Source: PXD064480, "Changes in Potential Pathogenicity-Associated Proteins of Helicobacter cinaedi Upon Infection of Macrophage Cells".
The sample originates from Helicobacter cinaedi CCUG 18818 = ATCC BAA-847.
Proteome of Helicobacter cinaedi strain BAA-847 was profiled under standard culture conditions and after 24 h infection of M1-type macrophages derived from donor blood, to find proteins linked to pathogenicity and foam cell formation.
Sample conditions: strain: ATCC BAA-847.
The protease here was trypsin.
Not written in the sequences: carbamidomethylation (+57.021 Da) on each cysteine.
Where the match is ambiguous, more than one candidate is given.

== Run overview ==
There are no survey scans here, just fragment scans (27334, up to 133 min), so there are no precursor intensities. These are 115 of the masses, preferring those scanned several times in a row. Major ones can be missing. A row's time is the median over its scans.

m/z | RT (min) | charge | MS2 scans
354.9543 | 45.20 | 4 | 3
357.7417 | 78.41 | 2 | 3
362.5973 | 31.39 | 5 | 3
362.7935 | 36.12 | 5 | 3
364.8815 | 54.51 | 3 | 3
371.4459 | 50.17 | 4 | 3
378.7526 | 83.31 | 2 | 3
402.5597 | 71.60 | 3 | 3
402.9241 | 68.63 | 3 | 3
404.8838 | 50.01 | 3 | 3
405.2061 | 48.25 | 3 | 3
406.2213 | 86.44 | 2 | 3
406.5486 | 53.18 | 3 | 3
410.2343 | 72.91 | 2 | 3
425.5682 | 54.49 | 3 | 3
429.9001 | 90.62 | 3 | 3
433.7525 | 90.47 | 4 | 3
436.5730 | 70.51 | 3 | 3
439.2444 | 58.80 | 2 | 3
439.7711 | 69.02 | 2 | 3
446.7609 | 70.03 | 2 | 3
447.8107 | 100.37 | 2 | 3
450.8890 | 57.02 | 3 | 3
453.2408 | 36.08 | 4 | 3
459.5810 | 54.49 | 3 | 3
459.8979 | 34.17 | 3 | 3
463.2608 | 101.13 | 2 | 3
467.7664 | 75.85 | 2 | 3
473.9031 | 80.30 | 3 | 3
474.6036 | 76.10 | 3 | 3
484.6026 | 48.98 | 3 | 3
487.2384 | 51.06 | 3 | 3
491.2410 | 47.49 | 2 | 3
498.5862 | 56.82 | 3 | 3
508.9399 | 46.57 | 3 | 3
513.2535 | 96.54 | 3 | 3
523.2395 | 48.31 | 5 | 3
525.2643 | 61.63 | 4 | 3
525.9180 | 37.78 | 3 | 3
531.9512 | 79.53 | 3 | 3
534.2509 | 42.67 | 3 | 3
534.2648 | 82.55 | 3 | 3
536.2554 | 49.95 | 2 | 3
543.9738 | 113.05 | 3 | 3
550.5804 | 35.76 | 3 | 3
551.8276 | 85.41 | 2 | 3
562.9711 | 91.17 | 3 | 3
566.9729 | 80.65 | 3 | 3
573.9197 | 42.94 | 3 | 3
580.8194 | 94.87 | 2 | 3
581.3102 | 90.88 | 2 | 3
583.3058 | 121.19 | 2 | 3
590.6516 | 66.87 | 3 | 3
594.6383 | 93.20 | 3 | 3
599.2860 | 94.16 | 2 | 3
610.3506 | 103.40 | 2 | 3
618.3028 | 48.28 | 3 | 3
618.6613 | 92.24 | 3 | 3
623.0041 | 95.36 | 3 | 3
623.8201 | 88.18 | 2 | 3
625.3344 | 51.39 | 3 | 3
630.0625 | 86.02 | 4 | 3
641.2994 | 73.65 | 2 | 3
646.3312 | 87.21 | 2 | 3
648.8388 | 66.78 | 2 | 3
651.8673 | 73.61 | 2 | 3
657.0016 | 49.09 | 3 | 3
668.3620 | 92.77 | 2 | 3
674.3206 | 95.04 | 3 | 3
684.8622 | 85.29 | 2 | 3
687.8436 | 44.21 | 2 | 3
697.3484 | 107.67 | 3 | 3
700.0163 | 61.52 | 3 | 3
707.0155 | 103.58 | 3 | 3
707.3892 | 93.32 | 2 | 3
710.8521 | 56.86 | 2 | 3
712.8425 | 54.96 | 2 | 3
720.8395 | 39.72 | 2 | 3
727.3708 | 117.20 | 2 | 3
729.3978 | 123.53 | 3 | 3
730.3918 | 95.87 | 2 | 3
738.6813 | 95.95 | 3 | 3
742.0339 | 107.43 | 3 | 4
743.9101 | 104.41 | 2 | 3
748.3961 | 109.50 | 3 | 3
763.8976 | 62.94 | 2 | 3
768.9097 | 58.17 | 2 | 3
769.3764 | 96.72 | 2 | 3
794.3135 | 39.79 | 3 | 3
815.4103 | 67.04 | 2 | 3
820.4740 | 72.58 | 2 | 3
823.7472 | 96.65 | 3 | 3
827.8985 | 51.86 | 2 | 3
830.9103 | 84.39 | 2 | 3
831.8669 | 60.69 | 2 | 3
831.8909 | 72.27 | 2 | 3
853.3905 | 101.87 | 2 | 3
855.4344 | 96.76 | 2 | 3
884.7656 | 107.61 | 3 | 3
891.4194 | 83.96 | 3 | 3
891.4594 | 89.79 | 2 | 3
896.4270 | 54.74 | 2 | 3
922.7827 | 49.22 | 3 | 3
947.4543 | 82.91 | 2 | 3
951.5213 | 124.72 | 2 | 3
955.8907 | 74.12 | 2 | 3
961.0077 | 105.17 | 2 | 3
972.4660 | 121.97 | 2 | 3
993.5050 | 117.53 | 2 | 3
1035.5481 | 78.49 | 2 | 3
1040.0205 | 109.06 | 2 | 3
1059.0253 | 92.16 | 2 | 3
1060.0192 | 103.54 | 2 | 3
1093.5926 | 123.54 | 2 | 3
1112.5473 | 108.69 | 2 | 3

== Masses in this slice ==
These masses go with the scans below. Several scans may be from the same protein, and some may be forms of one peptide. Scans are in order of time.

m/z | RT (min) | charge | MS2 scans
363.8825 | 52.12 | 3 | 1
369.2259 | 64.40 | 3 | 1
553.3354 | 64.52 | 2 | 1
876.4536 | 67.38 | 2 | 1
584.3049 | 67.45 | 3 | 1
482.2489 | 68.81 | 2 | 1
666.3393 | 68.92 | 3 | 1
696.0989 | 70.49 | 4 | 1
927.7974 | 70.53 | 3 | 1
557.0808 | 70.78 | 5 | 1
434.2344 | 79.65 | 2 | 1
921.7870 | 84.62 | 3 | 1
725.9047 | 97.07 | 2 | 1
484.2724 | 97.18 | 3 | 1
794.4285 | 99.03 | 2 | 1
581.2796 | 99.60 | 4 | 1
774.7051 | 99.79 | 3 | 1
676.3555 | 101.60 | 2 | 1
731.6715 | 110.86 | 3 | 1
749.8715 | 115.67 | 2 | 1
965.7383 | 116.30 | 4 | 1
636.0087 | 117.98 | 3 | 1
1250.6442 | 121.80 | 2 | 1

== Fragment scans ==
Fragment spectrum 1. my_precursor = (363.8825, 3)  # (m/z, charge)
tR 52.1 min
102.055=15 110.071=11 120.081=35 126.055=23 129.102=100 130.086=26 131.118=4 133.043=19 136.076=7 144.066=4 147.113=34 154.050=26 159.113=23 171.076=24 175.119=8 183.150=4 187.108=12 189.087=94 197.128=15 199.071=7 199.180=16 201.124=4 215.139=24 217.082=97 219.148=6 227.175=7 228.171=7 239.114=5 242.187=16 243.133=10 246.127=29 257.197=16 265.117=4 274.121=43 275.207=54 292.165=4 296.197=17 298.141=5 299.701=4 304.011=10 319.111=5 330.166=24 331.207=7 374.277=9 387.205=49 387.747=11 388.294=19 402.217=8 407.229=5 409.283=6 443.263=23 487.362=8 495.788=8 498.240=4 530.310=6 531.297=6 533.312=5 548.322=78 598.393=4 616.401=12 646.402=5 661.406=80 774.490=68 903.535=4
Best candidate: VSELLCIKK - very strong
Source protein: Serine--tRNA ligase (serS, A0AAI8MNJ8)
Peak annotations:
| m/z | ion |
|---|---|
| 129.102 | y_1-H2O |
| 661.406 | y_5 |
| 548.322 | y_4 |
| 774.490 | y_6 |
| 275.207 | y_2 |
| 387.205 | int LLC |
| 147.113 | y_1 |
| 130.086 | y_1-NH3 |
| 330.166 | int SEL |
| 443.263 | y_7-H2O^2 |
| 159.113 | a_2 |
| 388.294 | y_3 |
| 133.043 | imm C(cam) |
| 257.197 | y_2-H2O |
| 102.055 | imm E |
| 187.108 | b_2 |
| 387.747 | y_6^2 |
| 495.788 | y_8^2 |
| 402.217 | int CIK |
| 331.207 | y_5^2 |
| 531.297 | y_4-NH3 |
| 530.310 | y_4-H2O |
| 298.141 | b_3-H2O |
| 903.535 | y_7 |

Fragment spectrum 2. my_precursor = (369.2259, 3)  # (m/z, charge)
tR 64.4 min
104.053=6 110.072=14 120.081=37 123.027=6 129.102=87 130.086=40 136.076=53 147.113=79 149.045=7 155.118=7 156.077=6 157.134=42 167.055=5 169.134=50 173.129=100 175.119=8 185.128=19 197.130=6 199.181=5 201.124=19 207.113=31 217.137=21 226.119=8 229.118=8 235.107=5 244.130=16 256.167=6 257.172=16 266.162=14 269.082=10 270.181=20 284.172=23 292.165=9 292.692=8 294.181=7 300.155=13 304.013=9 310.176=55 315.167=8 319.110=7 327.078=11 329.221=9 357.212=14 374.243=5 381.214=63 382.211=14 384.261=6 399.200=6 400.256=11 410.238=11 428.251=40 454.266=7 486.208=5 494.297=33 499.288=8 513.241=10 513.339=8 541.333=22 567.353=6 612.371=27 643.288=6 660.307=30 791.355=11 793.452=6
Best candidate: ALKDLAIAYK - very strong
Source protein: Serine--tRNA ligase (serS, A0AAI8MNJ8)
Peak annotations:
| m/z | ion |
|---|---|
| 129.102 | y_1-H2O |
| 147.113 | y_1 |
| 381.214 | y_3 |
| 310.176 | y_2 |
| 136.076 | imm Y |
| 157.134 | a_2 |
| 130.086 | y_1-NH3 |
| 428.251 | b_4 |
| 494.297 | y_4 |
| 612.371 | b_6 |
| 541.333 | b_5 |
| 185.128 | b_2 |
| 357.212 | int LKD |
| 300.155 | int DLA |
| 400.256 | a_4 |
| 410.238 | b_4-H2O |
| 292.165 | y_2-H2O |
| 513.339 | a_5 |
| 793.452 | y_7 |
| 256.167 | int AIA |

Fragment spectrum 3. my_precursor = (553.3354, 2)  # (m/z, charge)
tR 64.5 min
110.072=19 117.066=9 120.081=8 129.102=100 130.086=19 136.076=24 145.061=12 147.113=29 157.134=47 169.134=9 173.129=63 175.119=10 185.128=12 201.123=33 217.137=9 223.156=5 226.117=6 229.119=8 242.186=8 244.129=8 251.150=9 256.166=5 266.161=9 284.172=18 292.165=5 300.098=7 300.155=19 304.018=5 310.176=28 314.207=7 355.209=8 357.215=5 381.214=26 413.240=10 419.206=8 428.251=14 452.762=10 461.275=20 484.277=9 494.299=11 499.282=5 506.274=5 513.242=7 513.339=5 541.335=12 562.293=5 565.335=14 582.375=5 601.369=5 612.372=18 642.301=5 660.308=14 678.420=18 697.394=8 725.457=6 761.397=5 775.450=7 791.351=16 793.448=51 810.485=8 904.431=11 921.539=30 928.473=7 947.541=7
Same neutral mass as scan 2, at another charge and at about the same time. The peaks in common include that scan's b_4, b_5, b_6, y_1, y_2, y_3, y_4 and y_7.
Best candidate: ALKDLAIAYK - very strong
Source protein: Serine--tRNA ligase (serS, A0AAI8MNJ8)
Peak annotations:
| m/z | ion |
|---|---|
| 129.102 | y_1-H2O |
| 793.448 | y_7 |
| 157.134 | a_2 |
| 201.123 | int DL-CO |
| 921.539 | y_8 |
| 147.113 | y_1 |
| 310.176 | y_2 |
| 381.214 | y_3 |
| 136.076 | imm Y |
| 461.275 | y_8^2 |
| 300.155 | int DLA |
| 130.086 | y_1-NH3 |
| 612.372 | b_6 |
| 678.420 | y_6 |
| 428.251 | b_4 |
| 565.335 | y_5 |
| 541.335 | b_5 |
| 185.128 | b_2 |
| 494.299 | y_4 |
| 413.240 | int DLAI |
| 452.762 | y_8-NH3^2 |
| 229.119 | int DL |
| 242.186 | int LK |
| 244.129 | int KD |
| 725.457 | b_7 |
| 513.339 | a_5 |
| 292.165 | y_2-H2O |
| 256.166 | int AIA |
| 357.215 | int LKD |

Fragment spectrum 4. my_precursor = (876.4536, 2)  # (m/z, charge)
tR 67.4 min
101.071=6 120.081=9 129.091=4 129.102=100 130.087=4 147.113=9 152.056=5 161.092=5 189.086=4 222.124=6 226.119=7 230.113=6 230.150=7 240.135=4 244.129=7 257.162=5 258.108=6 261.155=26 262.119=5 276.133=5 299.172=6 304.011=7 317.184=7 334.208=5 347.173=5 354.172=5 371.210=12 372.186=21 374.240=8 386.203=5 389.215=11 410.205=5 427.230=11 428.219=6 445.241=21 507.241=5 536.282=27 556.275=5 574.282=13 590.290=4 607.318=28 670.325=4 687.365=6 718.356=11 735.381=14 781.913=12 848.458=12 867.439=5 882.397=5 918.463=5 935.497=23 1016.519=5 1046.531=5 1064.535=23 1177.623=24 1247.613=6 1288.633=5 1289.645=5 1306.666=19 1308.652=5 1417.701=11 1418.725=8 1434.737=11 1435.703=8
Best candidate: STKQELESLQAFQNK isolated at M+1 - very strong
Source protein: Serine--tRNA ligase (serS, A0AAI8MNJ8)
Peak annotations:
| m/z | ion |
|---|---|
| 129.102 | y_1-H2O |
| 607.318 | y_5 |
| 536.282 | y_4 |
| 261.155 | y_2 |
| 1177.623 | y_10 |
| 935.497 | y_8 |
| 1064.535 | y_9 |
| 372.186 | y_3-NH3 |
| 445.241 | b_4 |
| 1306.666 | y_11 |
| 735.381 | y_6 |
| 574.282 | b_5 |
| 848.458 | y_7 |
| 781.913 | y_13^2 |
| 1417.701 | y_12-NH3 |
| 1434.737 | y_12 |
| 427.230 | b_4-H2O |
| 718.356 | y_6-NH3 |
| 389.215 | y_3 |
| 147.113 | y_1 |
| 120.081 | imm F |
| 230.150 | int TK |
| 244.129 | y_2-NH3 |
| 317.184 | b_3 |
| 428.219 | b_4-NH3 |
| 687.365 | b_6 |
| 258.108 | int QE |
| 299.172 | b_3-H2O |
| 230.113 | int QE-CO |
| 101.071 | imm Q |
| 347.173 | int QAF |
| 918.463 | y_8-NH3 |
| 386.203 | int KQE |
| 257.162 | int KQ |
| 1046.531 | y_9-H2O |
| 1289.645 | y_11-NH3 |
| 161.092 | a_2 |
| 276.133 | int FQ |
| 1016.519 | b_9 |
| 867.439 | prec-NH3^2 |
| 556.275 | b_5-H2O |
| 189.086 | b_2 |
| 130.087 | y_1-NH3 |
| 590.290 | y_5-NH3 |

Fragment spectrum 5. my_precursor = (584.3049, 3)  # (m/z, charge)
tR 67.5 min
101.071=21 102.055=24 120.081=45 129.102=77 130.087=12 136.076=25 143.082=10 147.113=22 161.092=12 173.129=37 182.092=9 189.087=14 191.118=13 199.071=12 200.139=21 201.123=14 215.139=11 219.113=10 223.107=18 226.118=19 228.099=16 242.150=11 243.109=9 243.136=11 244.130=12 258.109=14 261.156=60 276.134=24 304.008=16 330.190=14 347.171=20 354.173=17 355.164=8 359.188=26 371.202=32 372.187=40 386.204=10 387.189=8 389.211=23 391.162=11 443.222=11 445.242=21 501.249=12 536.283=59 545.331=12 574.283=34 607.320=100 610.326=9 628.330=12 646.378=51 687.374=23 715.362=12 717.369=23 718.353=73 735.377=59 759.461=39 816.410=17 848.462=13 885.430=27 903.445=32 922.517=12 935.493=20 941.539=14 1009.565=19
Best candidate: STKQELESLQAFQNK - very strong
Source protein: Serine--tRNA ligase (serS, A0AAI8MNJ8)
Peak annotations:
| m/z | ion |
|---|---|
| 607.320 | y_5 |
| 129.102 | y_1-H2O |
| 718.353 | y_6-NH3 |
| 261.156 | y_2 |
| 735.377 | y_6 |
| 536.283 | y_4 |
| 120.081 | imm F |
| 372.187 | y_3-NH3 |
| 173.129 | int SL-CO |
| 574.283 | b_5 |
| 371.202 | y_3-H2O |
| 903.445 | b_8 |
| 885.430 | b_8-H2O |
| 276.134 | int FQ |
| 102.055 | imm E |
| 389.211 | y_3 |
| 687.374 | b_6 |
| 147.113 | y_1 |
| 101.071 | imm Q |
| 445.242 | b_4 |
| 935.493 | y_8 |
| 347.171 | int QAF |
| 816.410 | b_7 |
| 189.087 | b_2 |
| 201.123 | int SL |
| 258.109 | int QE |
| 848.462 | y_7 |
| 191.118 | int AF-CO |
| 130.087 | y_1-NH3 |
| 161.092 | a_2 |
| 244.130 | y_2-NH3 |
| 242.150 | int LQ |
| 443.222 | b_8-H2O^2 |
| 243.136 | int EL |
| 215.139 | int EL-CO |
| 219.113 | int AF |
| 386.204 | int KQE |
| 243.109 | int QN |

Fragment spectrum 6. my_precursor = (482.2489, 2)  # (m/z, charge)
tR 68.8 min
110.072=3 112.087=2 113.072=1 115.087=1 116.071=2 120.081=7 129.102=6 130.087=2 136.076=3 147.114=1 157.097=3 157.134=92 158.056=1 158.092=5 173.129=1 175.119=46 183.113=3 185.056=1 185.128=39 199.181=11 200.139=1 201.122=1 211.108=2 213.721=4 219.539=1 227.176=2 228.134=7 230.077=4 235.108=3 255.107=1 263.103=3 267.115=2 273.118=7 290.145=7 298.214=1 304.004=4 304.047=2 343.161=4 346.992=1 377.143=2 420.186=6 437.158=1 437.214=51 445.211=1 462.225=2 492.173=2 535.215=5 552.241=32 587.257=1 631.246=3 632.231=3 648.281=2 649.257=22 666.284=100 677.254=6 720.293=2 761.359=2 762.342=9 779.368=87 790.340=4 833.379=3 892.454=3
Best candidate: ALINDFDR - very strong
Source protein: Serine--tRNA ligase (serS, A0AAI8MNJ8)
Peak annotations:
| m/z | ion |
|---|---|
| 666.284 | y_5 |
| 157.134 | a_2 |
| 779.368 | y_6 |
| 437.214 | y_3 |
| 175.119 | y_1 |
| 185.128 | b_2 |
| 552.241 | y_4 |
| 649.257 | y_5-NH3 |
| 199.181 | int LI-CO |
| 762.342 | y_6-NH3 |
| 120.081 | imm F |
| 228.134 | int IN |
| 290.145 | y_2 |
| 273.118 | y_2-NH3 |
| 420.186 | y_3-NH3 |
| 158.092 | y_1-NH3 |
| 535.215 | y_4-NH3 |
| 343.161 | int IND |
| 230.077 | int ND |
| 263.103 | int DF |
| 235.108 | int DF-CO |
| 892.454 | y_7 |
| 377.143 | int NDF |
| 112.087 | imm R-NH3 |
| 761.359 | y_6-H2O |
| 492.173 | int NDFD |
| 227.176 | int LI |
| 200.139 | int IN-CO |
| 298.214 | b_3 |

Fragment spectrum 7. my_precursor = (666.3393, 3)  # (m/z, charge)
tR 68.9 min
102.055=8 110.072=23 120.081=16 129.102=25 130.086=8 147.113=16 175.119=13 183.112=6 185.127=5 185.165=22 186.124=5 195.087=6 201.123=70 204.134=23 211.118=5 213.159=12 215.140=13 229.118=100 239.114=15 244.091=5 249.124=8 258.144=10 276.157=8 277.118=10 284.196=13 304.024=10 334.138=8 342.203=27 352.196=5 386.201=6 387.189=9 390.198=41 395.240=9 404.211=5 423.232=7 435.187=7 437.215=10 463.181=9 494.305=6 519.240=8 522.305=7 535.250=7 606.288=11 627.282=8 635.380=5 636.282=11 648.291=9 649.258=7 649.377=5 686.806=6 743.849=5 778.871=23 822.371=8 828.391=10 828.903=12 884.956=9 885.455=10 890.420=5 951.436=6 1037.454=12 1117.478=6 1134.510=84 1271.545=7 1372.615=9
Best candidate: VELVAITHPSQSEAMQEK - very strong
Source protein: Serine--tRNA ligase (serS, A0AAI8MNJ8)
Peak annotations:
| m/z | ion |
|---|---|
| 229.118 | b_2 |
| 1134.510 | y_10 |
| 201.123 | a_2 |
| 342.203 | b_3 |
| 129.102 | y_1-H2O |
| 110.072 | imm H |
| 778.871 | y_14^2 |
| 185.165 | int LV-CO |
| 147.113 | y_1 |
| 239.114 | int TH |
| 284.196 | int LVA |
| 215.140 | int IT |
| 213.159 | int LV |
| 1037.454 | y_9 |
| 606.288 | y_5 |
| 636.282 | y_11^2 |
| 828.391 | y_15^2 |
| 258.144 | y_2-H2O |
| 885.455 | y_16^2 M+1 |
| 1372.615 | y_12 |
| 387.189 | y_3-NH3 |
| 884.956 | y_16^2 |
| 130.086 | y_1-NH3 |
| 102.055 | imm E |
| 627.282 | y_11-H2O^2 |
| 519.240 | y_9^2 |
| 822.371 | y_7 |
| 276.157 | y_2 |
| 423.232 | int AITH |
| 1271.545 | y_11 |
| 535.250 | y_4 |
| 386.201 | y_3-H2O |
| 686.806 | y_12^2 |
| 1117.478 | y_10-NH3 |
| 494.305 | b_5-H2O |
| 404.211 | y_3 |
| 352.196 | int ITH |
| 211.118 | int TH-CO |
| 185.127 | int AI |

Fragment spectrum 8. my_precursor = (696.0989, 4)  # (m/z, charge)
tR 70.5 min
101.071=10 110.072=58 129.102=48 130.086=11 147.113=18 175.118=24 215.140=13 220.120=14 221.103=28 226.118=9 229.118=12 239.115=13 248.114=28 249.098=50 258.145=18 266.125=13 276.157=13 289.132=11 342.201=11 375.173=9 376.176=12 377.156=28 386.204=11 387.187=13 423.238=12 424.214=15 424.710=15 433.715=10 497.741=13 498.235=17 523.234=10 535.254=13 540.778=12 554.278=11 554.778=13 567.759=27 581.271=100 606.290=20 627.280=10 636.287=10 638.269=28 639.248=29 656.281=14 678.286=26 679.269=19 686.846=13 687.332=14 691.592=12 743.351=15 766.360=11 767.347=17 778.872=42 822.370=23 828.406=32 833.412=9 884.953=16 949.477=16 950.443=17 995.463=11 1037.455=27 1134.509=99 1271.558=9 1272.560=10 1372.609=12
Best candidate: QHQFDKVELVAITHPSQSEAMQEK isolated at M+1 - very strong
Source protein: Serine--tRNA ligase (serS, A0AAI8MNJ8)
Peak annotations:
| m/z | ion |
|---|---|
| 1134.509 | y_10 |
| 110.072 | imm H |
| 249.098 | b_2-NH3 |
| 129.102 | y_1-H2O |
| 778.872 | y_14^2 |
| 828.406 | y_15^2 |
| 639.248 | b_5-NH3 |
| 248.114 | b_2-H2O |
| 377.156 | b_3-NH3 |
| 638.269 | b_5-H2O |
| 221.103 | int TH-H2O |
| 1037.455 | y_9 |
| 567.759 | y_10^2 |
| 822.370 | y_7 |
| 606.290 | y_5 |
| 147.113 | y_1 |
| 258.145 | y_2-H2O |
| 767.347 | b_6-NH3 |
| 498.235 | b_8-NH3^2 |
| 884.953 | y_16^2 |
| 949.477 | y_17^2 |
| 743.351 | y_13^2 |
| 656.281 | b_5 |
| 266.125 | b_2 |
| 215.140 | int IT |
| 497.741 | b_8-H2O^2 |
| 554.778 | b_9-NH3^2 |
| 239.115 | int TH |
| 387.187 | y_3-NH3 |
| 535.254 | y_4 |
| 276.157 | y_2 |
| 376.176 | b_3-H2O |
| 1372.609 | y_12 |
| 691.592 | prec-NH3^4 |
| 229.118 | int VE |
| 995.463 | b_8-NH3 |
| 386.204 | y_3-H2O |
| 130.086 | y_1-NH3 |
| 342.201 | int VEL |
| 766.360 | b_6-H2O |
| 554.278 | b_9-H2O^2 |
| 433.715 | b_7-NH3^2 |
| 523.234 | b_4-H2O |
| 636.287 | y_11^2 |
| 627.280 | y_11-H2O^2 |
| 101.071 | a_1 |
| 1272.560 | y_11 M+1 |
| 1271.558 | y_11 |

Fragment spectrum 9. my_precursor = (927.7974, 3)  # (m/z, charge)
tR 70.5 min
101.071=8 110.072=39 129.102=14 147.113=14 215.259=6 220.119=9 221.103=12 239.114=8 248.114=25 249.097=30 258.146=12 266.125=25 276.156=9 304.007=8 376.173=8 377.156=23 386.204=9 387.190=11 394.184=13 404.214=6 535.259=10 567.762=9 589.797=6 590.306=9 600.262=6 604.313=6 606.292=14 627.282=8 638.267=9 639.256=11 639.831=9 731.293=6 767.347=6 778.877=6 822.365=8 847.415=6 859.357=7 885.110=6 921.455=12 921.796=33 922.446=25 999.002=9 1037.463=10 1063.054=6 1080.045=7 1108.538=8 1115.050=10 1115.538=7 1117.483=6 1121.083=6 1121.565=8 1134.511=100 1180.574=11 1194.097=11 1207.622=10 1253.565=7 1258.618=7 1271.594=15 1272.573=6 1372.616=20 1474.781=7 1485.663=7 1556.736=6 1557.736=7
Best candidate: QHQFDKVELVAITHPSQSEAMQEK isolated at M+1 - very strong
Source protein: Serine--tRNA ligase (serS, A0AAI8MNJ8)
Peak annotations:
| m/z | ion |
|---|---|
| 1134.511 | y_10 |
| 110.072 | imm H |
| 921.796 | prec-NH3^3 |
| 249.097 | b_2-NH3 |
| 248.114 | b_2-H2O |
| 266.125 | b_2 |
| 377.156 | b_3-NH3 |
| 1372.616 | y_12 |
| 147.113 | y_1 |
| 606.292 | y_5 |
| 129.102 | y_1-H2O |
| 394.184 | b_3 |
| 221.103 | int TH-H2O |
| 258.146 | y_2-H2O |
| 921.455 | prec-H2O^3 |
| 1194.097 | y_21^2 |
| 387.190 | y_3-NH3 |
| 639.256 | b_5-NH3 |
| 1180.574 | b_21-NH3^2 |
| 1207.622 | b_10-NH3 |
| 535.259 | y_4 |
| 1037.463 | y_9 |
| 1115.050 | b_20-NH3^2 |
| 386.204 | y_3-H2O |
| 638.267 | b_5-H2O |
| 639.831 | b_11-NH3^2 |
| 999.002 | y_18^2 |
| 567.762 | y_10^2 |
| 276.156 | y_2 |
| 822.365 | y_7 |
| 1108.538 | b_9-NH3 |
| 239.114 | int TH |
| 627.282 | y_11-H2O^2 |
| 101.071 | a_1 |
| 376.173 | b_3-H2O |
| 1253.565 | y_11-H2O |
| 1557.736 | y_14 M+1 |
| 1117.483 | y_10-NH3 |
| 778.877 | y_14^2 |
| 600.262 | int PSQSEA |
| 404.214 | y_3 |
| 604.313 | b_10-NH3^2 |
| 1556.736 | y_14 |
| 767.347 | b_6-NH3 |
| 1063.054 | y_19^2 |

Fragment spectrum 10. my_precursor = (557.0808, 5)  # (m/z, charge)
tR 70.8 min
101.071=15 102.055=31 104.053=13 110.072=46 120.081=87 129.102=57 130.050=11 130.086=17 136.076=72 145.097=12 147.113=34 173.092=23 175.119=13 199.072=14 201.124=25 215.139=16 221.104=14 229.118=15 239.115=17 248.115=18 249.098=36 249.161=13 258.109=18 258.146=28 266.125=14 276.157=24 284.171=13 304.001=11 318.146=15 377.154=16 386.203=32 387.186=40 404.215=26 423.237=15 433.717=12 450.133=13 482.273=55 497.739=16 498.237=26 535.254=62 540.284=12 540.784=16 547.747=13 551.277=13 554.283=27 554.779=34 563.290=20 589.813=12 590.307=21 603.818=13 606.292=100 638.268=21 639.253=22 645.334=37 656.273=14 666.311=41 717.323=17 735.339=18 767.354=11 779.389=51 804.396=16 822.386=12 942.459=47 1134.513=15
Best candidate: QHQFDKVELVAITHPSQSEAMQEK isolated at M+1 - strong
Source protein: Serine--tRNA ligase (serS, A0AAI8MNJ8)
Peak annotations:
| m/z | ion |
|---|---|
| 606.292 | y_5 |
| 120.081 | imm F |
| 535.254 | y_4 |
| 129.102 | y_1-H2O |
| 110.072 | imm H |
| 387.186 | y_3-NH3 |
| 249.098 | b_2-NH3 |
| 147.113 | y_1 |
| 554.779 | b_9-NH3^2 |
| 386.203 | y_3-H2O |
| 102.055 | imm E |
| 258.146 | y_2-H2O |
| 554.283 | b_9-H2O^2 |
| 498.237 | b_8-NH3^2 |
| 404.215 | y_3 |
| 201.124 | int VE-CO |
| 276.157 | y_2 |
| 639.253 | b_5-NH3 |
| 638.268 | b_5-H2O |
| 590.307 | y_16^3 |
| 563.290 | b_9^2 |
| 258.109 | int QE |
| 248.115 | b_2-H2O |
| 735.339 | y_6 |
| 717.323 | y_6-H2O |
| 239.115 | int TH |
| 130.086 | y_1-NH3 |
| 215.139 | int IT |
| 377.154 | b_3-NH3 |
| 497.739 | b_8-H2O^2 |
| 229.118 | int VE |
| 101.071 | a_1 |
| 423.237 | int AITH |
| 1134.513 | y_10 |
| 266.125 | b_2 |
| 221.104 | int TH-H2O |
| 656.273 | b_5 |
| 603.818 | b_10-H2O^2 |
| 104.053 | imm M |
| 433.717 | b_7-NH3^2 |
| 767.354 | b_6-NH3 |

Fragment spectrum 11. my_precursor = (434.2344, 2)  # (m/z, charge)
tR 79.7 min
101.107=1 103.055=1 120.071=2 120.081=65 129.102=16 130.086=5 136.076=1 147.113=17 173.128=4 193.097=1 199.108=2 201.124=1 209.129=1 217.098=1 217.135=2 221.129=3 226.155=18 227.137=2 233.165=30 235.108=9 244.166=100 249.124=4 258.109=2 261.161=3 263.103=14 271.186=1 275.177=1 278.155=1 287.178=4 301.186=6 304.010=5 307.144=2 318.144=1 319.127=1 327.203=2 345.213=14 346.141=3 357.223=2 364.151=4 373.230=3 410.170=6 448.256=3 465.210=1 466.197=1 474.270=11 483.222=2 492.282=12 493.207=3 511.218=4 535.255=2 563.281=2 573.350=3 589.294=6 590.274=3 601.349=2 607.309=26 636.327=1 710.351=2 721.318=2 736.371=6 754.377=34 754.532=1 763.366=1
Best candidate: IFDFTPK - very strong
Source protein: Serine--tRNA ligase (serS, A0AAI8MNJ8)
Peak annotations:
| m/z | ion |
|---|---|
| 244.166 | y_2 |
| 120.081 | imm F |
| 754.377 | y_6 |
| 233.165 | a_2 |
| 607.309 | y_5 |
| 226.155 | y_2-H2O |
| 147.113 | y_1 |
| 129.102 | y_1-H2O |
| 263.103 | int FD |
| 345.213 | y_3 |
| 492.282 | y_4 |
| 474.270 | y_4-H2O |
| 235.108 | int FD-CO |
| 410.170 | int FDF |
| 589.294 | y_5-H2O |
| 736.371 | y_6-H2O |
| 130.086 | y_1-NH3 |
| 249.124 | int FT |
| 364.151 | int DFT |
| 511.218 | int FDFT |
| 221.129 | int FT-CO |
| 261.161 | b_2 |
| 346.141 | int DFT-H2O |
| 199.108 | int TP |
| 227.137 | y_2-NH3 |
| 327.203 | y_3-H2O |
| 101.107 | imm K |
Likely interfering peptide: SLRPFPFKEVGEAMK, 4+, precursor 434.74. Ions: b_2 201.124, y_2 278.155, b_3 357.223, y_5 535.255, b_5 601.349, y_7 763.366

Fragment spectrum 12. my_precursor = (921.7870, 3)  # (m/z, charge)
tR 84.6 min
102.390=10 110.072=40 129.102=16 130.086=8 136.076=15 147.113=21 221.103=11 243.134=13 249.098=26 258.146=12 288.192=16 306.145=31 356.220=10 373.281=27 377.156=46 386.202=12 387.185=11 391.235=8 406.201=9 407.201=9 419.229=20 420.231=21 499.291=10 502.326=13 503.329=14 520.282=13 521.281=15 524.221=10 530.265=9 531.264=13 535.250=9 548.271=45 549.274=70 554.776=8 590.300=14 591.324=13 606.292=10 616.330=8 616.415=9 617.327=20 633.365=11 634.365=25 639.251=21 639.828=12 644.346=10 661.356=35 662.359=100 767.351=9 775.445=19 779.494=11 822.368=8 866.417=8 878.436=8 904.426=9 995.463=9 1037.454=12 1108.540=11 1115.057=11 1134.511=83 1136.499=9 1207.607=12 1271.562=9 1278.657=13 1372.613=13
Against scan 7, this peptide measures about 766.34 Da heavier. Shared peaks include scan 7's y_1, y_4, y_5, y_7, y_9, y_10, y_11 and y_12. Shifted by that mass: that scan's b_2 to 995.463 (b_8 here), b_3 to 1108.540 (b_9 here).
Best candidate: (pyro)-QHQFDKVELVAITHPSQSEAMQEK - very strong
Source protein: Serine--tRNA ligase (serS, A0AAI8MNJ8)
Peak annotations:
| m/z | ion |
|---|---|
| 1134.511 | y_10 |
| 377.156 | b_3 |
| 110.072 | imm H |
| 249.098 | b_2 |
| 639.251 | b_5 |
| 147.113 | y_1 |
| 129.102 | y_1-H2O |
| 1372.613 | y_12 |
| 1278.657 | b_11 |
| 639.828 | b_11^2 |
| 1037.454 | y_9 |
| 1207.607 | b_10 |
| 258.146 | y_2-H2O |
| 386.202 | y_3-H2O |
| 1115.057 | b_20^2 |
| 1108.540 | b_9 |
| 387.185 | y_3-NH3 |
| 221.103 | a_2 |
| 606.292 | y_5 |
| 524.221 | b_4 |
| 535.250 | y_4 |
| 1271.562 | y_11 |
| 767.351 | b_6 |
| 995.463 | b_8 |
| 130.086 | y_1-NH3 |
| 866.417 | b_7 |
| 554.776 | b_9^2 |
| 822.368 | y_7 |

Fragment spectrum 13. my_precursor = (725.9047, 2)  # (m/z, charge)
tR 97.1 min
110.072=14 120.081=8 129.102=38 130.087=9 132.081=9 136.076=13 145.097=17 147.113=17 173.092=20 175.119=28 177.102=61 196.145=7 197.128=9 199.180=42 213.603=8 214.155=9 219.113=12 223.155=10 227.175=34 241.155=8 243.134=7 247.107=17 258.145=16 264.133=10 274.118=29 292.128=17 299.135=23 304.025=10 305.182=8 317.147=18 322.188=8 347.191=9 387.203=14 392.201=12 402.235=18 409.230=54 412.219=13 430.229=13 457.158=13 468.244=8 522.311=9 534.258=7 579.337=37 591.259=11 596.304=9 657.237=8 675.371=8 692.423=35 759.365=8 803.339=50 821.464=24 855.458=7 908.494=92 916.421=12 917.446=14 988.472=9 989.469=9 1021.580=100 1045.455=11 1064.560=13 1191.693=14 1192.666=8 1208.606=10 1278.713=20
Best candidate: TASGILSELGLPHR - very strong
Source protein: Serine--tRNA ligase (serS, A0AAI8MNJ8)
Peak annotations:
| m/z | ion |
|---|---|
| 1021.580 | y_9 |
| 908.494 | y_8 |
| 409.230 | y_3 |
| 579.337 | y_5 |
| 692.423 | y_6 |
| 175.119 | y_1 |
| 821.464 | y_7 |
| 299.135 | b_4-H2O |
| 173.092 | b_2 |
| 1278.713 | y_12 |
| 402.235 | y_7-H2O^2 |
| 317.147 | b_4 |
| 145.097 | a_2 |
| 258.145 | int SGI |
| 1191.693 | y_11 |
| 110.072 | imm H |
| 412.219 | b_5-H2O |
| 430.229 | b_5 |
| 392.201 | y_3-NH3 |
| 522.311 | y_4 |
| 675.371 | y_13^2 |
| 243.134 | int EL |
Likely interfering peptide: ILLLSDTDKSVASAYGAYGTK, 3+, precursor 725.05. Ions: y_1 147.113, b_2 227.175, y_3 305.182, y_4 468.244, y_6 596.304, y_7 759.365, y_10 988.472

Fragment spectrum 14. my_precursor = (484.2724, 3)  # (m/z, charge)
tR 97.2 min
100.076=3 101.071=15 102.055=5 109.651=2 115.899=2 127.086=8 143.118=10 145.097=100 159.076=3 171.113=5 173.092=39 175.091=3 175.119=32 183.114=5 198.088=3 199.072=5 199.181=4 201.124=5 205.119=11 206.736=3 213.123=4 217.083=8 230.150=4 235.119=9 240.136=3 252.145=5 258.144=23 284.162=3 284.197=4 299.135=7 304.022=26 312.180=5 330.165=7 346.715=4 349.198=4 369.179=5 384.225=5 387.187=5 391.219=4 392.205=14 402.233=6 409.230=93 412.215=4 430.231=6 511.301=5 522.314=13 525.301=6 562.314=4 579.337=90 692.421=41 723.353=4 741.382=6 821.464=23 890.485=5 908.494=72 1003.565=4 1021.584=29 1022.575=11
Same neutral mass as scan 13, in a different charge state and at about the same time. Shared peaks include scan 13's y_1, y_3, y_4, y_5, y_6, y_7, y_8 and y_9.
Best candidate: TASGILSELGLPHR - very strong
Source protein: Serine--tRNA ligase (serS, A0AAI8MNJ8)
Peak annotations:
| m/z | ion |
|---|---|
| 145.097 | a_2 |
| 409.230 | y_3 |
| 579.337 | y_5 |
| 908.494 | y_8 |
| 692.421 | y_6 |
| 173.092 | b_2 |
| 175.119 | y_1 |
| 1021.584 | y_9 |
| 258.144 | int SGI |
| 821.464 | y_7 |
| 392.205 | y_3-NH3 |
| 522.314 | y_4 |
| 205.119 | y_3^2 |
| 143.118 | int GI-CO |
| 235.119 | int PH |
| 217.083 | int SE |
| 299.135 | b_4-H2O |
| 330.165 | int LSE |
| 525.301 | b_6-H2O |
| 430.231 | b_5 |
| 402.233 | y_7-H2O^2 |
| 741.382 | b_8-H2O |
| 183.114 | int LS-H2O |
| 312.180 | y_2 |
| 890.485 | y_8-H2O |
| 511.301 | y_9^2 |
| 102.055 | imm E |
| 199.072 | int SE-H2O |
| 201.124 | int LS |
| 171.113 | int GI |
| 387.187 | int SELG |
| 562.314 | y_5-NH3 |
| 412.215 | b_5-H2O |
| 1003.565 | y_9-H2O |
| 284.197 | int GIL |
| 391.219 | y_3-H2O |
| 346.715 | y_6^2 |
| 159.076 | int AS |
| 240.136 | int SGI-H2O |

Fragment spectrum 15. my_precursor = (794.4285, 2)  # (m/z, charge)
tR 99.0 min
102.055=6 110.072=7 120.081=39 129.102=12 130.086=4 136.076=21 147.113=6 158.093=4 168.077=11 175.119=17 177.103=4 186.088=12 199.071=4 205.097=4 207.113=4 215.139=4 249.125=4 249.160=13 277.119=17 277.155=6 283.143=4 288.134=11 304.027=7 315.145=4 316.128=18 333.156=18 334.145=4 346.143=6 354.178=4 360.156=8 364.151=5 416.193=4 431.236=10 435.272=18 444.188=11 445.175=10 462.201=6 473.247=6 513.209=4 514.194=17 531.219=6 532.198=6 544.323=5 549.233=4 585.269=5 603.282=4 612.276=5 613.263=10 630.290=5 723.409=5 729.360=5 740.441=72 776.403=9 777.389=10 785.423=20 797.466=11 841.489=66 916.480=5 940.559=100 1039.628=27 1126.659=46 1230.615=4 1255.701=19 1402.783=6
Best candidate: QGFESVVTPVIANAR - very strong
Source protein: Serine--tRNA ligase (serS, A0AAI8MNJ8)
Peak annotations:
| m/z | ion |
|---|---|
| 940.559 | y_9 |
| 740.441 | y_7 |
| 841.489 | y_8 |
| 1126.659 | y_11 |
| 120.081 | imm F |
| 1039.628 | y_10 |
| 785.423 | prec-H2O^2 |
| 1255.701 | y_12 |
| 333.156 | b_3 |
| 316.128 | b_3-NH3 |
| 175.119 | y_1 |
| 277.119 | int FE |
| 186.088 | b_2 |
| 168.077 | b_2-H2O |
| 444.188 | b_4-H2O |
| 445.175 | b_4-NH3 |
| 431.236 | y_4 |
| 462.201 | b_4 |
| 346.143 | int FES-H2O |
| 531.219 | b_5-H2O |
| 102.055 | imm E |
| 1402.783 | y_13 |
| 544.323 | y_5 |
| 364.151 | int FES |
| 729.360 | b_7-H2O |
| 630.290 | b_6-H2O |
| 723.409 | y_7-NH3 |
| 315.145 | b_3-H2O |
| 158.093 | a_2 |
| 177.103 | int GF-CO |
| 249.125 | int FE-CO |
| 205.097 | int GF |
| 549.233 | b_5 |

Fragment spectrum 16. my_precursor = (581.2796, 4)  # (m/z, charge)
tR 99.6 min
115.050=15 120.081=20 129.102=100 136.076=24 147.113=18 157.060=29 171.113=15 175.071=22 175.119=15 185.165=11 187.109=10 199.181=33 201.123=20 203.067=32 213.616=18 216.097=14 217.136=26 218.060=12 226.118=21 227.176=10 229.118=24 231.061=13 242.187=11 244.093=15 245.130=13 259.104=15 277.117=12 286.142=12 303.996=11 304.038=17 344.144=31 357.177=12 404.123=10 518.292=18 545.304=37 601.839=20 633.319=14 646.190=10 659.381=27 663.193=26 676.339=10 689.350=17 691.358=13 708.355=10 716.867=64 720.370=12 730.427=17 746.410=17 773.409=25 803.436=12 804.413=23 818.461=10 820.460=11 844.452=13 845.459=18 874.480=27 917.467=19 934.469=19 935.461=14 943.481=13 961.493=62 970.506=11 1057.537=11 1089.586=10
Best candidate: SDGCQDLIDDLKSQLDENKK isolated at M+1 - very strong
Source protein: Serine--tRNA ligase (serS, A0AAI8MNJ8)
Peak annotations:
| m/z | ion |
|---|---|
| 129.102 | y_1-H2O |
| 716.867 | y_12^2 |
| 961.493 | y_8 |
| 545.304 | y_9^2 |
| 203.067 | b_2 |
| 344.144 | int IDD |
| 773.409 | y_13^2 |
| 175.071 | a_2 |
| 601.839 | y_10^2 |
| 518.292 | y_4 |
| 147.113 | y_1 |
| 746.410 | y_6 |
| 633.319 | y_5 |
| 943.481 | y_8-H2O |
| 357.177 | int QDL |
| 1089.586 | y_9 |
| 708.355 | y_12-NH3^2 |
| 404.123 | int CQD |

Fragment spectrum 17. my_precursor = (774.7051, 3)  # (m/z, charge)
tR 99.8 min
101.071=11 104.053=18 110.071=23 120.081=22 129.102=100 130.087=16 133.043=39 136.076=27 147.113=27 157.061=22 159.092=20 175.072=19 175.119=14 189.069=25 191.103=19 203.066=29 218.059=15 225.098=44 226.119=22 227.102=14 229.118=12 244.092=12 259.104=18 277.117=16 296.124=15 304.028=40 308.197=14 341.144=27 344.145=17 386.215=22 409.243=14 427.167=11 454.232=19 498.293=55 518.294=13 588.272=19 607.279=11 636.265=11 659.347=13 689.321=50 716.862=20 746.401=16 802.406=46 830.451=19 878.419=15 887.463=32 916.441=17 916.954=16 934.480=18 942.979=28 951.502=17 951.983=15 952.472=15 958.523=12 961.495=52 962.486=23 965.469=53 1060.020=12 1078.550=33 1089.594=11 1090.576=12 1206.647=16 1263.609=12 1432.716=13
Best candidate: SDGCQDLIDDLKSQLDENKK isolated at M+1 - very strong
Source protein: Serine--tRNA ligase (serS, A0AAI8MNJ8)
Peak annotations:
| m/z | ion |
|---|---|
| 129.102 | y_1-H2O |
| 961.495 | y_8 |
| 133.043 | imm C(cam) |
| 887.463 | y_15^2 |
| 203.066 | b_2 |
| 942.979 | y_16-NH3^2 |
| 147.113 | y_1 |
| 716.862 | y_12^2 |
| 175.072 | a_2 |
| 951.502 | y_16^2 |
| 344.145 | int IDD |
| 130.087 | y_1-NH3 |
| 746.401 | y_6 |
| 518.294 | y_4 |
| 1432.716 | y_12 |
| 659.347 | y_11^2 |
| 1060.020 | y_18^2 |
| 101.071 | imm Q |
| 1089.594 | y_9 |

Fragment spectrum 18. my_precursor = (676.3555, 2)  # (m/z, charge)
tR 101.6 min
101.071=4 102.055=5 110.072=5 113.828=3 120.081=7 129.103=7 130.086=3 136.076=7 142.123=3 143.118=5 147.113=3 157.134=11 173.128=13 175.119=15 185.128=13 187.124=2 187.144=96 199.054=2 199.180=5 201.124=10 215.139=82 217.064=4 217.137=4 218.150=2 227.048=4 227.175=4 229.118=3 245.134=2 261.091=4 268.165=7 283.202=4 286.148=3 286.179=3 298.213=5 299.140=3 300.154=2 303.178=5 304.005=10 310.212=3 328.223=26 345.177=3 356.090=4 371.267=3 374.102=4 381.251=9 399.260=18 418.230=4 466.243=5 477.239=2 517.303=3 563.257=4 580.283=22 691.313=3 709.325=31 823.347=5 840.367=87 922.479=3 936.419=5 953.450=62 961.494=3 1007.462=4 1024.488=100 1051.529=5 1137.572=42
Best candidate: TLIAIMENYQR - very strong
Source protein: Serine--tRNA ligase (serS, A0AAI8MNJ8)
Peak annotations:
| m/z | ion |
|---|---|
| 1024.488 | y_8 |
| 187.144 | a_2 |
| 840.367 | y_6 |
| 215.139 | b_2 |
| 953.450 | y_7 |
| 1137.572 | y_9 |
| 709.325 | y_5 |
| 328.223 | b_3 |
| 580.283 | y_4 |
| 399.260 | b_4 |
| 175.119 | y_1 |
| 185.128 | int IA |
| 157.134 | int IA-CO |
| 381.251 | b_4-H2O |
| 136.076 | imm Y |
| 466.243 | y_3 |
| 298.213 | int LIA |
| 303.178 | y_2 |
| 936.419 | y_7-NH3 |
| 102.055 | imm E |
| 823.347 | y_6-NH3 |
| 199.180 | int LI-CO |
| 217.137 | int IM-CO |
| 563.257 | y_4-NH3 |
| 101.071 | imm Q |
| 1007.462 | y_8-NH3 |
| 227.175 | int LI |
| 261.091 | int ME |
| 310.212 | b_3-H2O |
| 286.148 | y_2-NH3 |
| 691.313 | y_5-H2O |
| 371.267 | a_4 |
| 245.134 | int IM |

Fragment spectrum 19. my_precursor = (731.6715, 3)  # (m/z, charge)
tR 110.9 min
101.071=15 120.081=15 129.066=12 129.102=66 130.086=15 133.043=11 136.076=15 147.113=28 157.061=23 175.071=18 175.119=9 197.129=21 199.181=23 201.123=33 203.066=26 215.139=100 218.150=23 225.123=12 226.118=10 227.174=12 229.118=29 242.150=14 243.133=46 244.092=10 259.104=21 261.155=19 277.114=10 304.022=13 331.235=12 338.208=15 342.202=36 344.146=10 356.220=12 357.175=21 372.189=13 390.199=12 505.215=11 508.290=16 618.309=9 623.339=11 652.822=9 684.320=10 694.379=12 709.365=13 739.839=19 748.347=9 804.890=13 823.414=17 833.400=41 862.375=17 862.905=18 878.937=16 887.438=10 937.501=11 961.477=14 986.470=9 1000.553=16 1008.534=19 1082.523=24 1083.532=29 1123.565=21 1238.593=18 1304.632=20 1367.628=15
Best candidate: SDGCQDLIDDLKSQLDENK - very strong
Source protein: Serine--tRNA ligase (serS, A0AAI8MNJ8)
Peak annotations:
| m/z | ion |
|---|---|
| 129.102 | y_1-H2O |
| 833.400 | y_7 |
| 342.202 | int DLI |
| 147.113 | y_1 |
| 203.066 | b_2 |
| 357.175 | int QDL |
| 1304.632 | y_11 |
| 261.155 | y_2 |
| 175.071 | a_2 |
| 823.414 | y_14^2 |
| 878.937 | y_15-NH3^2 |
| 130.086 | y_1-NH3 |
| 101.071 | imm Q |
| 709.365 | y_12^2 |
| 372.189 | y_3-H2O |
| 390.199 | y_3 |
| 133.043 | imm C(cam) |
| 344.146 | int IDD |
| 887.438 | y_15^2 |
| 652.822 | y_11^2 |
| 618.309 | y_5 |

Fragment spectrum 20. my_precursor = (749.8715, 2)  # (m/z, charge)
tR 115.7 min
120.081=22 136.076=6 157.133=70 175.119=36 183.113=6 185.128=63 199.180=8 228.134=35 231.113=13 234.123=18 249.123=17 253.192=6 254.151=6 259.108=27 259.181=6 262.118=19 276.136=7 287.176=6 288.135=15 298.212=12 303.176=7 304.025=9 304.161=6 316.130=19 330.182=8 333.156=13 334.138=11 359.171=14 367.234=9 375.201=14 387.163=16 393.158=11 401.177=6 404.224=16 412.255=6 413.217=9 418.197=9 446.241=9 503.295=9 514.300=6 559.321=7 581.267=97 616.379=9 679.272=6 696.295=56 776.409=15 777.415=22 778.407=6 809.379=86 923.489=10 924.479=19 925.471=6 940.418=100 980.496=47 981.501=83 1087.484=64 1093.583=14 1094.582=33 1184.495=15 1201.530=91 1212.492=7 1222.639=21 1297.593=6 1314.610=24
Best candidate: ALINFMLDYNER - very strong
Source protein: Serine--tRNA ligase (serS, A0AAI8MNJ8)
Peak annotations:
| m/z | ion |
|---|---|
| 940.418 | y_7 |
| 581.267 | y_4 |
| 1201.530 | y_9 |
| 809.379 | y_6 |
| 157.133 | a_2 |
| 1087.484 | y_8 |
| 185.128 | b_2 |
| 696.295 | y_5 |
| 175.119 | y_1 |
| 228.134 | int IN |
| 1314.610 | y_10 |
| 120.081 | imm F |
| 262.118 | int NF |
| 234.123 | int NF-CO |
| 1184.495 | y_9-NH3 |
| 375.201 | int INF |
| 298.212 | b_3 |
| 393.158 | int NFM |
| 559.321 | b_5 |
| 412.255 | b_4 |
| 679.272 | y_5-NH3 |
| 304.161 | y_2 |
| 136.076 | imm Y |
| 401.177 | y_3-NH3 |
| 1297.593 | y_10-NH3 |

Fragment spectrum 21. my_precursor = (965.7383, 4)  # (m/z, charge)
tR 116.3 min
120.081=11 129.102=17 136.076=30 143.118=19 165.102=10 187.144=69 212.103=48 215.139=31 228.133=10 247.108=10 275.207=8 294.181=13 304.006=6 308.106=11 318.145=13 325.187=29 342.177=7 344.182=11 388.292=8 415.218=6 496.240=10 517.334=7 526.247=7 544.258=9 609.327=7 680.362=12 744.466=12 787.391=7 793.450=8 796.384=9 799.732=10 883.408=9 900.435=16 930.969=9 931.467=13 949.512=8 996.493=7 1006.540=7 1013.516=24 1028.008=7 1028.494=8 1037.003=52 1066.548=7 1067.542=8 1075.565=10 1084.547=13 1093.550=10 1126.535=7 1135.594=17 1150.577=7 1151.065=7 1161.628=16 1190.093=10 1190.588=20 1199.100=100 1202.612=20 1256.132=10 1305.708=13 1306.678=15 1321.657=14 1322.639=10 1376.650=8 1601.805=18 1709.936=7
Best candidate: TIEAELENLAYTIPNLPDSATPKGEDESDNIELKK isolated at M+2 - very strong
Source protein: Serine--tRNA ligase (serS, A0AAI8MNJ8)
Peak annotations:
| m/z | ion |
|---|---|
| 1199.100 | y_22^2 |
| 187.144 | a_2 |
| 1037.003 | y_19^2 |
| 212.103 | int PN |
| 215.139 | b_2 |
| 136.076 | imm Y |
| 325.187 | int IPN |
| 1013.516 | b_9 |
| 1190.588 | y_10 |
| 1601.805 | y_14 |
| 129.102 | y_1-H2O |
| 900.435 | b_8 |
| 931.467 | y_17^2 M+1 |
| 1084.547 | b_10 |
| 744.466 | y_6 |
| 344.182 | b_3 |
| 1190.093 | y_22-H2O^2 |
| 228.133 | int NL |
| 1093.550 | y_20^2 |
| 799.732 | y_22^3 |
| 1075.565 | y_9 |
| 544.258 | b_5 |
| 930.969 | y_17^2 |
| 883.408 | b_8-NH3 |
| 388.292 | y_3 |
| 1067.542 | b_10-NH3 |
| 1376.650 | y_12 |
| 1028.494 | y_19-NH3^2 |
| 275.207 | y_2 |
| 526.247 | b_5-H2O |
| 1028.008 | y_19-H2O^2 |
| 1066.548 | b_10-H2O |
| 1150.577 | y_21^2 |
| 996.493 | b_9-NH3 |
| 517.334 | y_4 |
| 415.218 | b_4 |

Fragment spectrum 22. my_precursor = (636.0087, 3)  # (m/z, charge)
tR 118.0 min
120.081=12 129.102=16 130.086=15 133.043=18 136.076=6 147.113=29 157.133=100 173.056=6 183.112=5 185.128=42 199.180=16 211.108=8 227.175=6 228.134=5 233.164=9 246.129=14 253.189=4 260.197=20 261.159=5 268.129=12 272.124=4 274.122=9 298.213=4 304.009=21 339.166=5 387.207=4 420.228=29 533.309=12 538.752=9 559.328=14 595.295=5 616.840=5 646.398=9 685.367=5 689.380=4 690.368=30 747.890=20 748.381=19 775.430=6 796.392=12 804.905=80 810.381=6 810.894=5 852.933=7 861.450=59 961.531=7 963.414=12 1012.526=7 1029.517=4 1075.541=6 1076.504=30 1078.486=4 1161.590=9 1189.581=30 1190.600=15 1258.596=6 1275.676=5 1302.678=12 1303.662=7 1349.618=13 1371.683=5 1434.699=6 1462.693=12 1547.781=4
Best candidate: ALINDFDRVSELLCIK - very strong
Source protein: Serine--tRNA ligase (serS, A0AAI8MNJ8)
Peak annotations:
| m/z | ion |
|---|---|
| 157.133 | a_2 |
| 804.905 | y_13^2 |
| 861.450 | y_14^2 |
| 185.128 | b_2 |
| 690.368 | y_11^2 |
| 147.113 | y_1 |
| 420.228 | y_3 |
| 260.197 | y_2 |
| 747.890 | y_12^2 |
| 133.043 | imm C(cam) |
| 129.102 | y_1-H2O |
| 199.180 | int LI-CO |
| 130.086 | y_1-NH3 |
| 559.328 | y_9^2 |
| 246.129 | int LC-CO |
| 120.081 | imm F |
| 796.392 | y_13-NH3^2 |
| 533.309 | y_4 |
| 646.398 | y_5 |
| 274.122 | int LC |
| 961.531 | y_8 |
| 852.933 | y_14-NH3^2 |
| 775.430 | y_6 |
| 227.175 | int LI |
| 228.134 | int IN |
| 616.840 | y_10^2 |
| 298.213 | b_3 |
| 387.207 | int LLC |

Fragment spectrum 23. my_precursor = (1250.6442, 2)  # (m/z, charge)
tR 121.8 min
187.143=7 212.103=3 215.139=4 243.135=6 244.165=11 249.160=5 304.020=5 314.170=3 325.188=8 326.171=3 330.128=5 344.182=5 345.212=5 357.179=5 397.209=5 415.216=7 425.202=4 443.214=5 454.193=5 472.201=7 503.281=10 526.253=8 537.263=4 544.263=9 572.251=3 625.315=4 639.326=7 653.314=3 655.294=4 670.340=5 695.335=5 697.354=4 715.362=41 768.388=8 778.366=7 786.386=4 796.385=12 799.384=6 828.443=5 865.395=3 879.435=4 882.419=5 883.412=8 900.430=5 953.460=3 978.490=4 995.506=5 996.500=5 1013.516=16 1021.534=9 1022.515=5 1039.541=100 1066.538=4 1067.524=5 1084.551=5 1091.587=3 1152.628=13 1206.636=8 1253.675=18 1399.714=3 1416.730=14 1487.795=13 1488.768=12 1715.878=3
Best candidate: TIEAELENLAYTIPNLPDSATPK - very strong
Source protein: Serine--tRNA ligase (serS, A0AAI8MNJ8)
Peak annotations:
| m/z | ion |
|---|---|
| 1039.541 | y_10 |
| 715.362 | y_7 |
| 1253.675 | y_12 |
| 1013.516 | b_9 |
| 1416.730 | y_13 |
| 1152.628 | y_11 |
| 244.165 | y_2 |
| 503.281 | y_5 |
| 544.263 | b_5 |
| 1021.534 | y_10-H2O |
| 526.253 | b_5-H2O |
| 883.412 | b_8-NH3 |
| 325.188 | int IPN |
| 187.143 | a_2 |
| 415.216 | b_4 |
| 639.326 | b_6-H2O |
| 472.201 | int PDSAT |
| 243.135 | int IE |
| 828.443 | y_8 |
| 1084.551 | b_10 |
| 330.128 | int EAE |
| 996.500 | b_9-NH3 |
| 397.209 | b_4-H2O |
| 1067.524 | b_10-NH3 |
| 443.214 | int IEAE |
| 345.212 | y_3 |
| 1022.515 | y_10-NH3 |
| 357.179 | int LEN |
| 995.506 | b_9-H2O |
| 900.430 | b_8 |
| 882.419 | b_8-H2O |
| 344.182 | b_3 |
| 786.386 | b_7 |
| 697.354 | y_7-H2O |
| 1066.538 | b_10-H2O |
| 537.263 | int PNLPD |
| 215.139 | b_2 |
| 212.103 | int PN |
| 314.170 | int IEA |
| 1399.714 | y_13-NH3 |
| 326.171 | b_3-H2O |

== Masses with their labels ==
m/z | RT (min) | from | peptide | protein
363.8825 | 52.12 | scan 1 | VSELLCIKK | serS
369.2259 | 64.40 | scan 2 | ALKDLAIAYK | serS
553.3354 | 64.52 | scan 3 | ALKDLAIAYK | serS
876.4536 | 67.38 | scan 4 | STKQELESLQAFQNK isolated at M+1 | serS
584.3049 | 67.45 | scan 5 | STKQELESLQAFQNK | serS
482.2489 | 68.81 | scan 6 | ALINDFDR | serS
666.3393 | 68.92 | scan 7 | VELVAITHPSQSEAMQEK | serS
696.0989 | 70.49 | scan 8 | QHQFDKVELVAITHPSQSEAMQEK isolated at M+1 | serS
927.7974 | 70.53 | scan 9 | QHQFDKVELVAITHPSQSEAMQEK isolated at M+1 | serS
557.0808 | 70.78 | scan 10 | QHQFDKVELVAITHPSQSEAMQEK isolated at M+1 | serS
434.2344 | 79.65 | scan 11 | IFDFTPK | serS
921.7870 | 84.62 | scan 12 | (pyro)-QHQFDKVELVAITHPSQSEAMQEK | serS
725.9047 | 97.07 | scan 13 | TASGILSELGLPHR | serS
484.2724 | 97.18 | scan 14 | TASGILSELGLPHR | serS
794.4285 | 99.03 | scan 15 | QGFESVVTPVIANAR | serS
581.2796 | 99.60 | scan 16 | SDGCQDLIDDLKSQLDENKK isolated at M+1 | serS
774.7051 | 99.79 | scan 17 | SDGCQDLIDDLKSQLDENKK isolated at M+1 | serS
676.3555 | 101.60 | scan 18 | TLIAIMENYQR | serS
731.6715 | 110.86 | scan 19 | SDGCQDLIDDLKSQLDENK | serS
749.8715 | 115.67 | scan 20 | ALINFMLDYNER | serS
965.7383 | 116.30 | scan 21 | TIEAELENLAYTIPNLPDSATPKGEDESDNIELKK isolated at M+2 | serS
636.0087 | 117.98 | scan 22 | ALINDFDRVSELLCIK | serS
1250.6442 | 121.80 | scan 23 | TIEAELENLAYTIPNLPDSATPK | serS

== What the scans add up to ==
- Scans 1, 2, 3, 4, 5, 6, 7, 8, 9, 10, 11, 12, 13, 14, 15, 16, 17, 18, 19, 20, 21, 22 and 23: 16 peptides of Serine--tRNA ligase (serS, A0AAI8MNJ8). These scans cover residues 6-22, 30-54, 65-84, 95-129, 135-141, 179-205, 288-311, 315-328 and 400-410 of its 425 residues.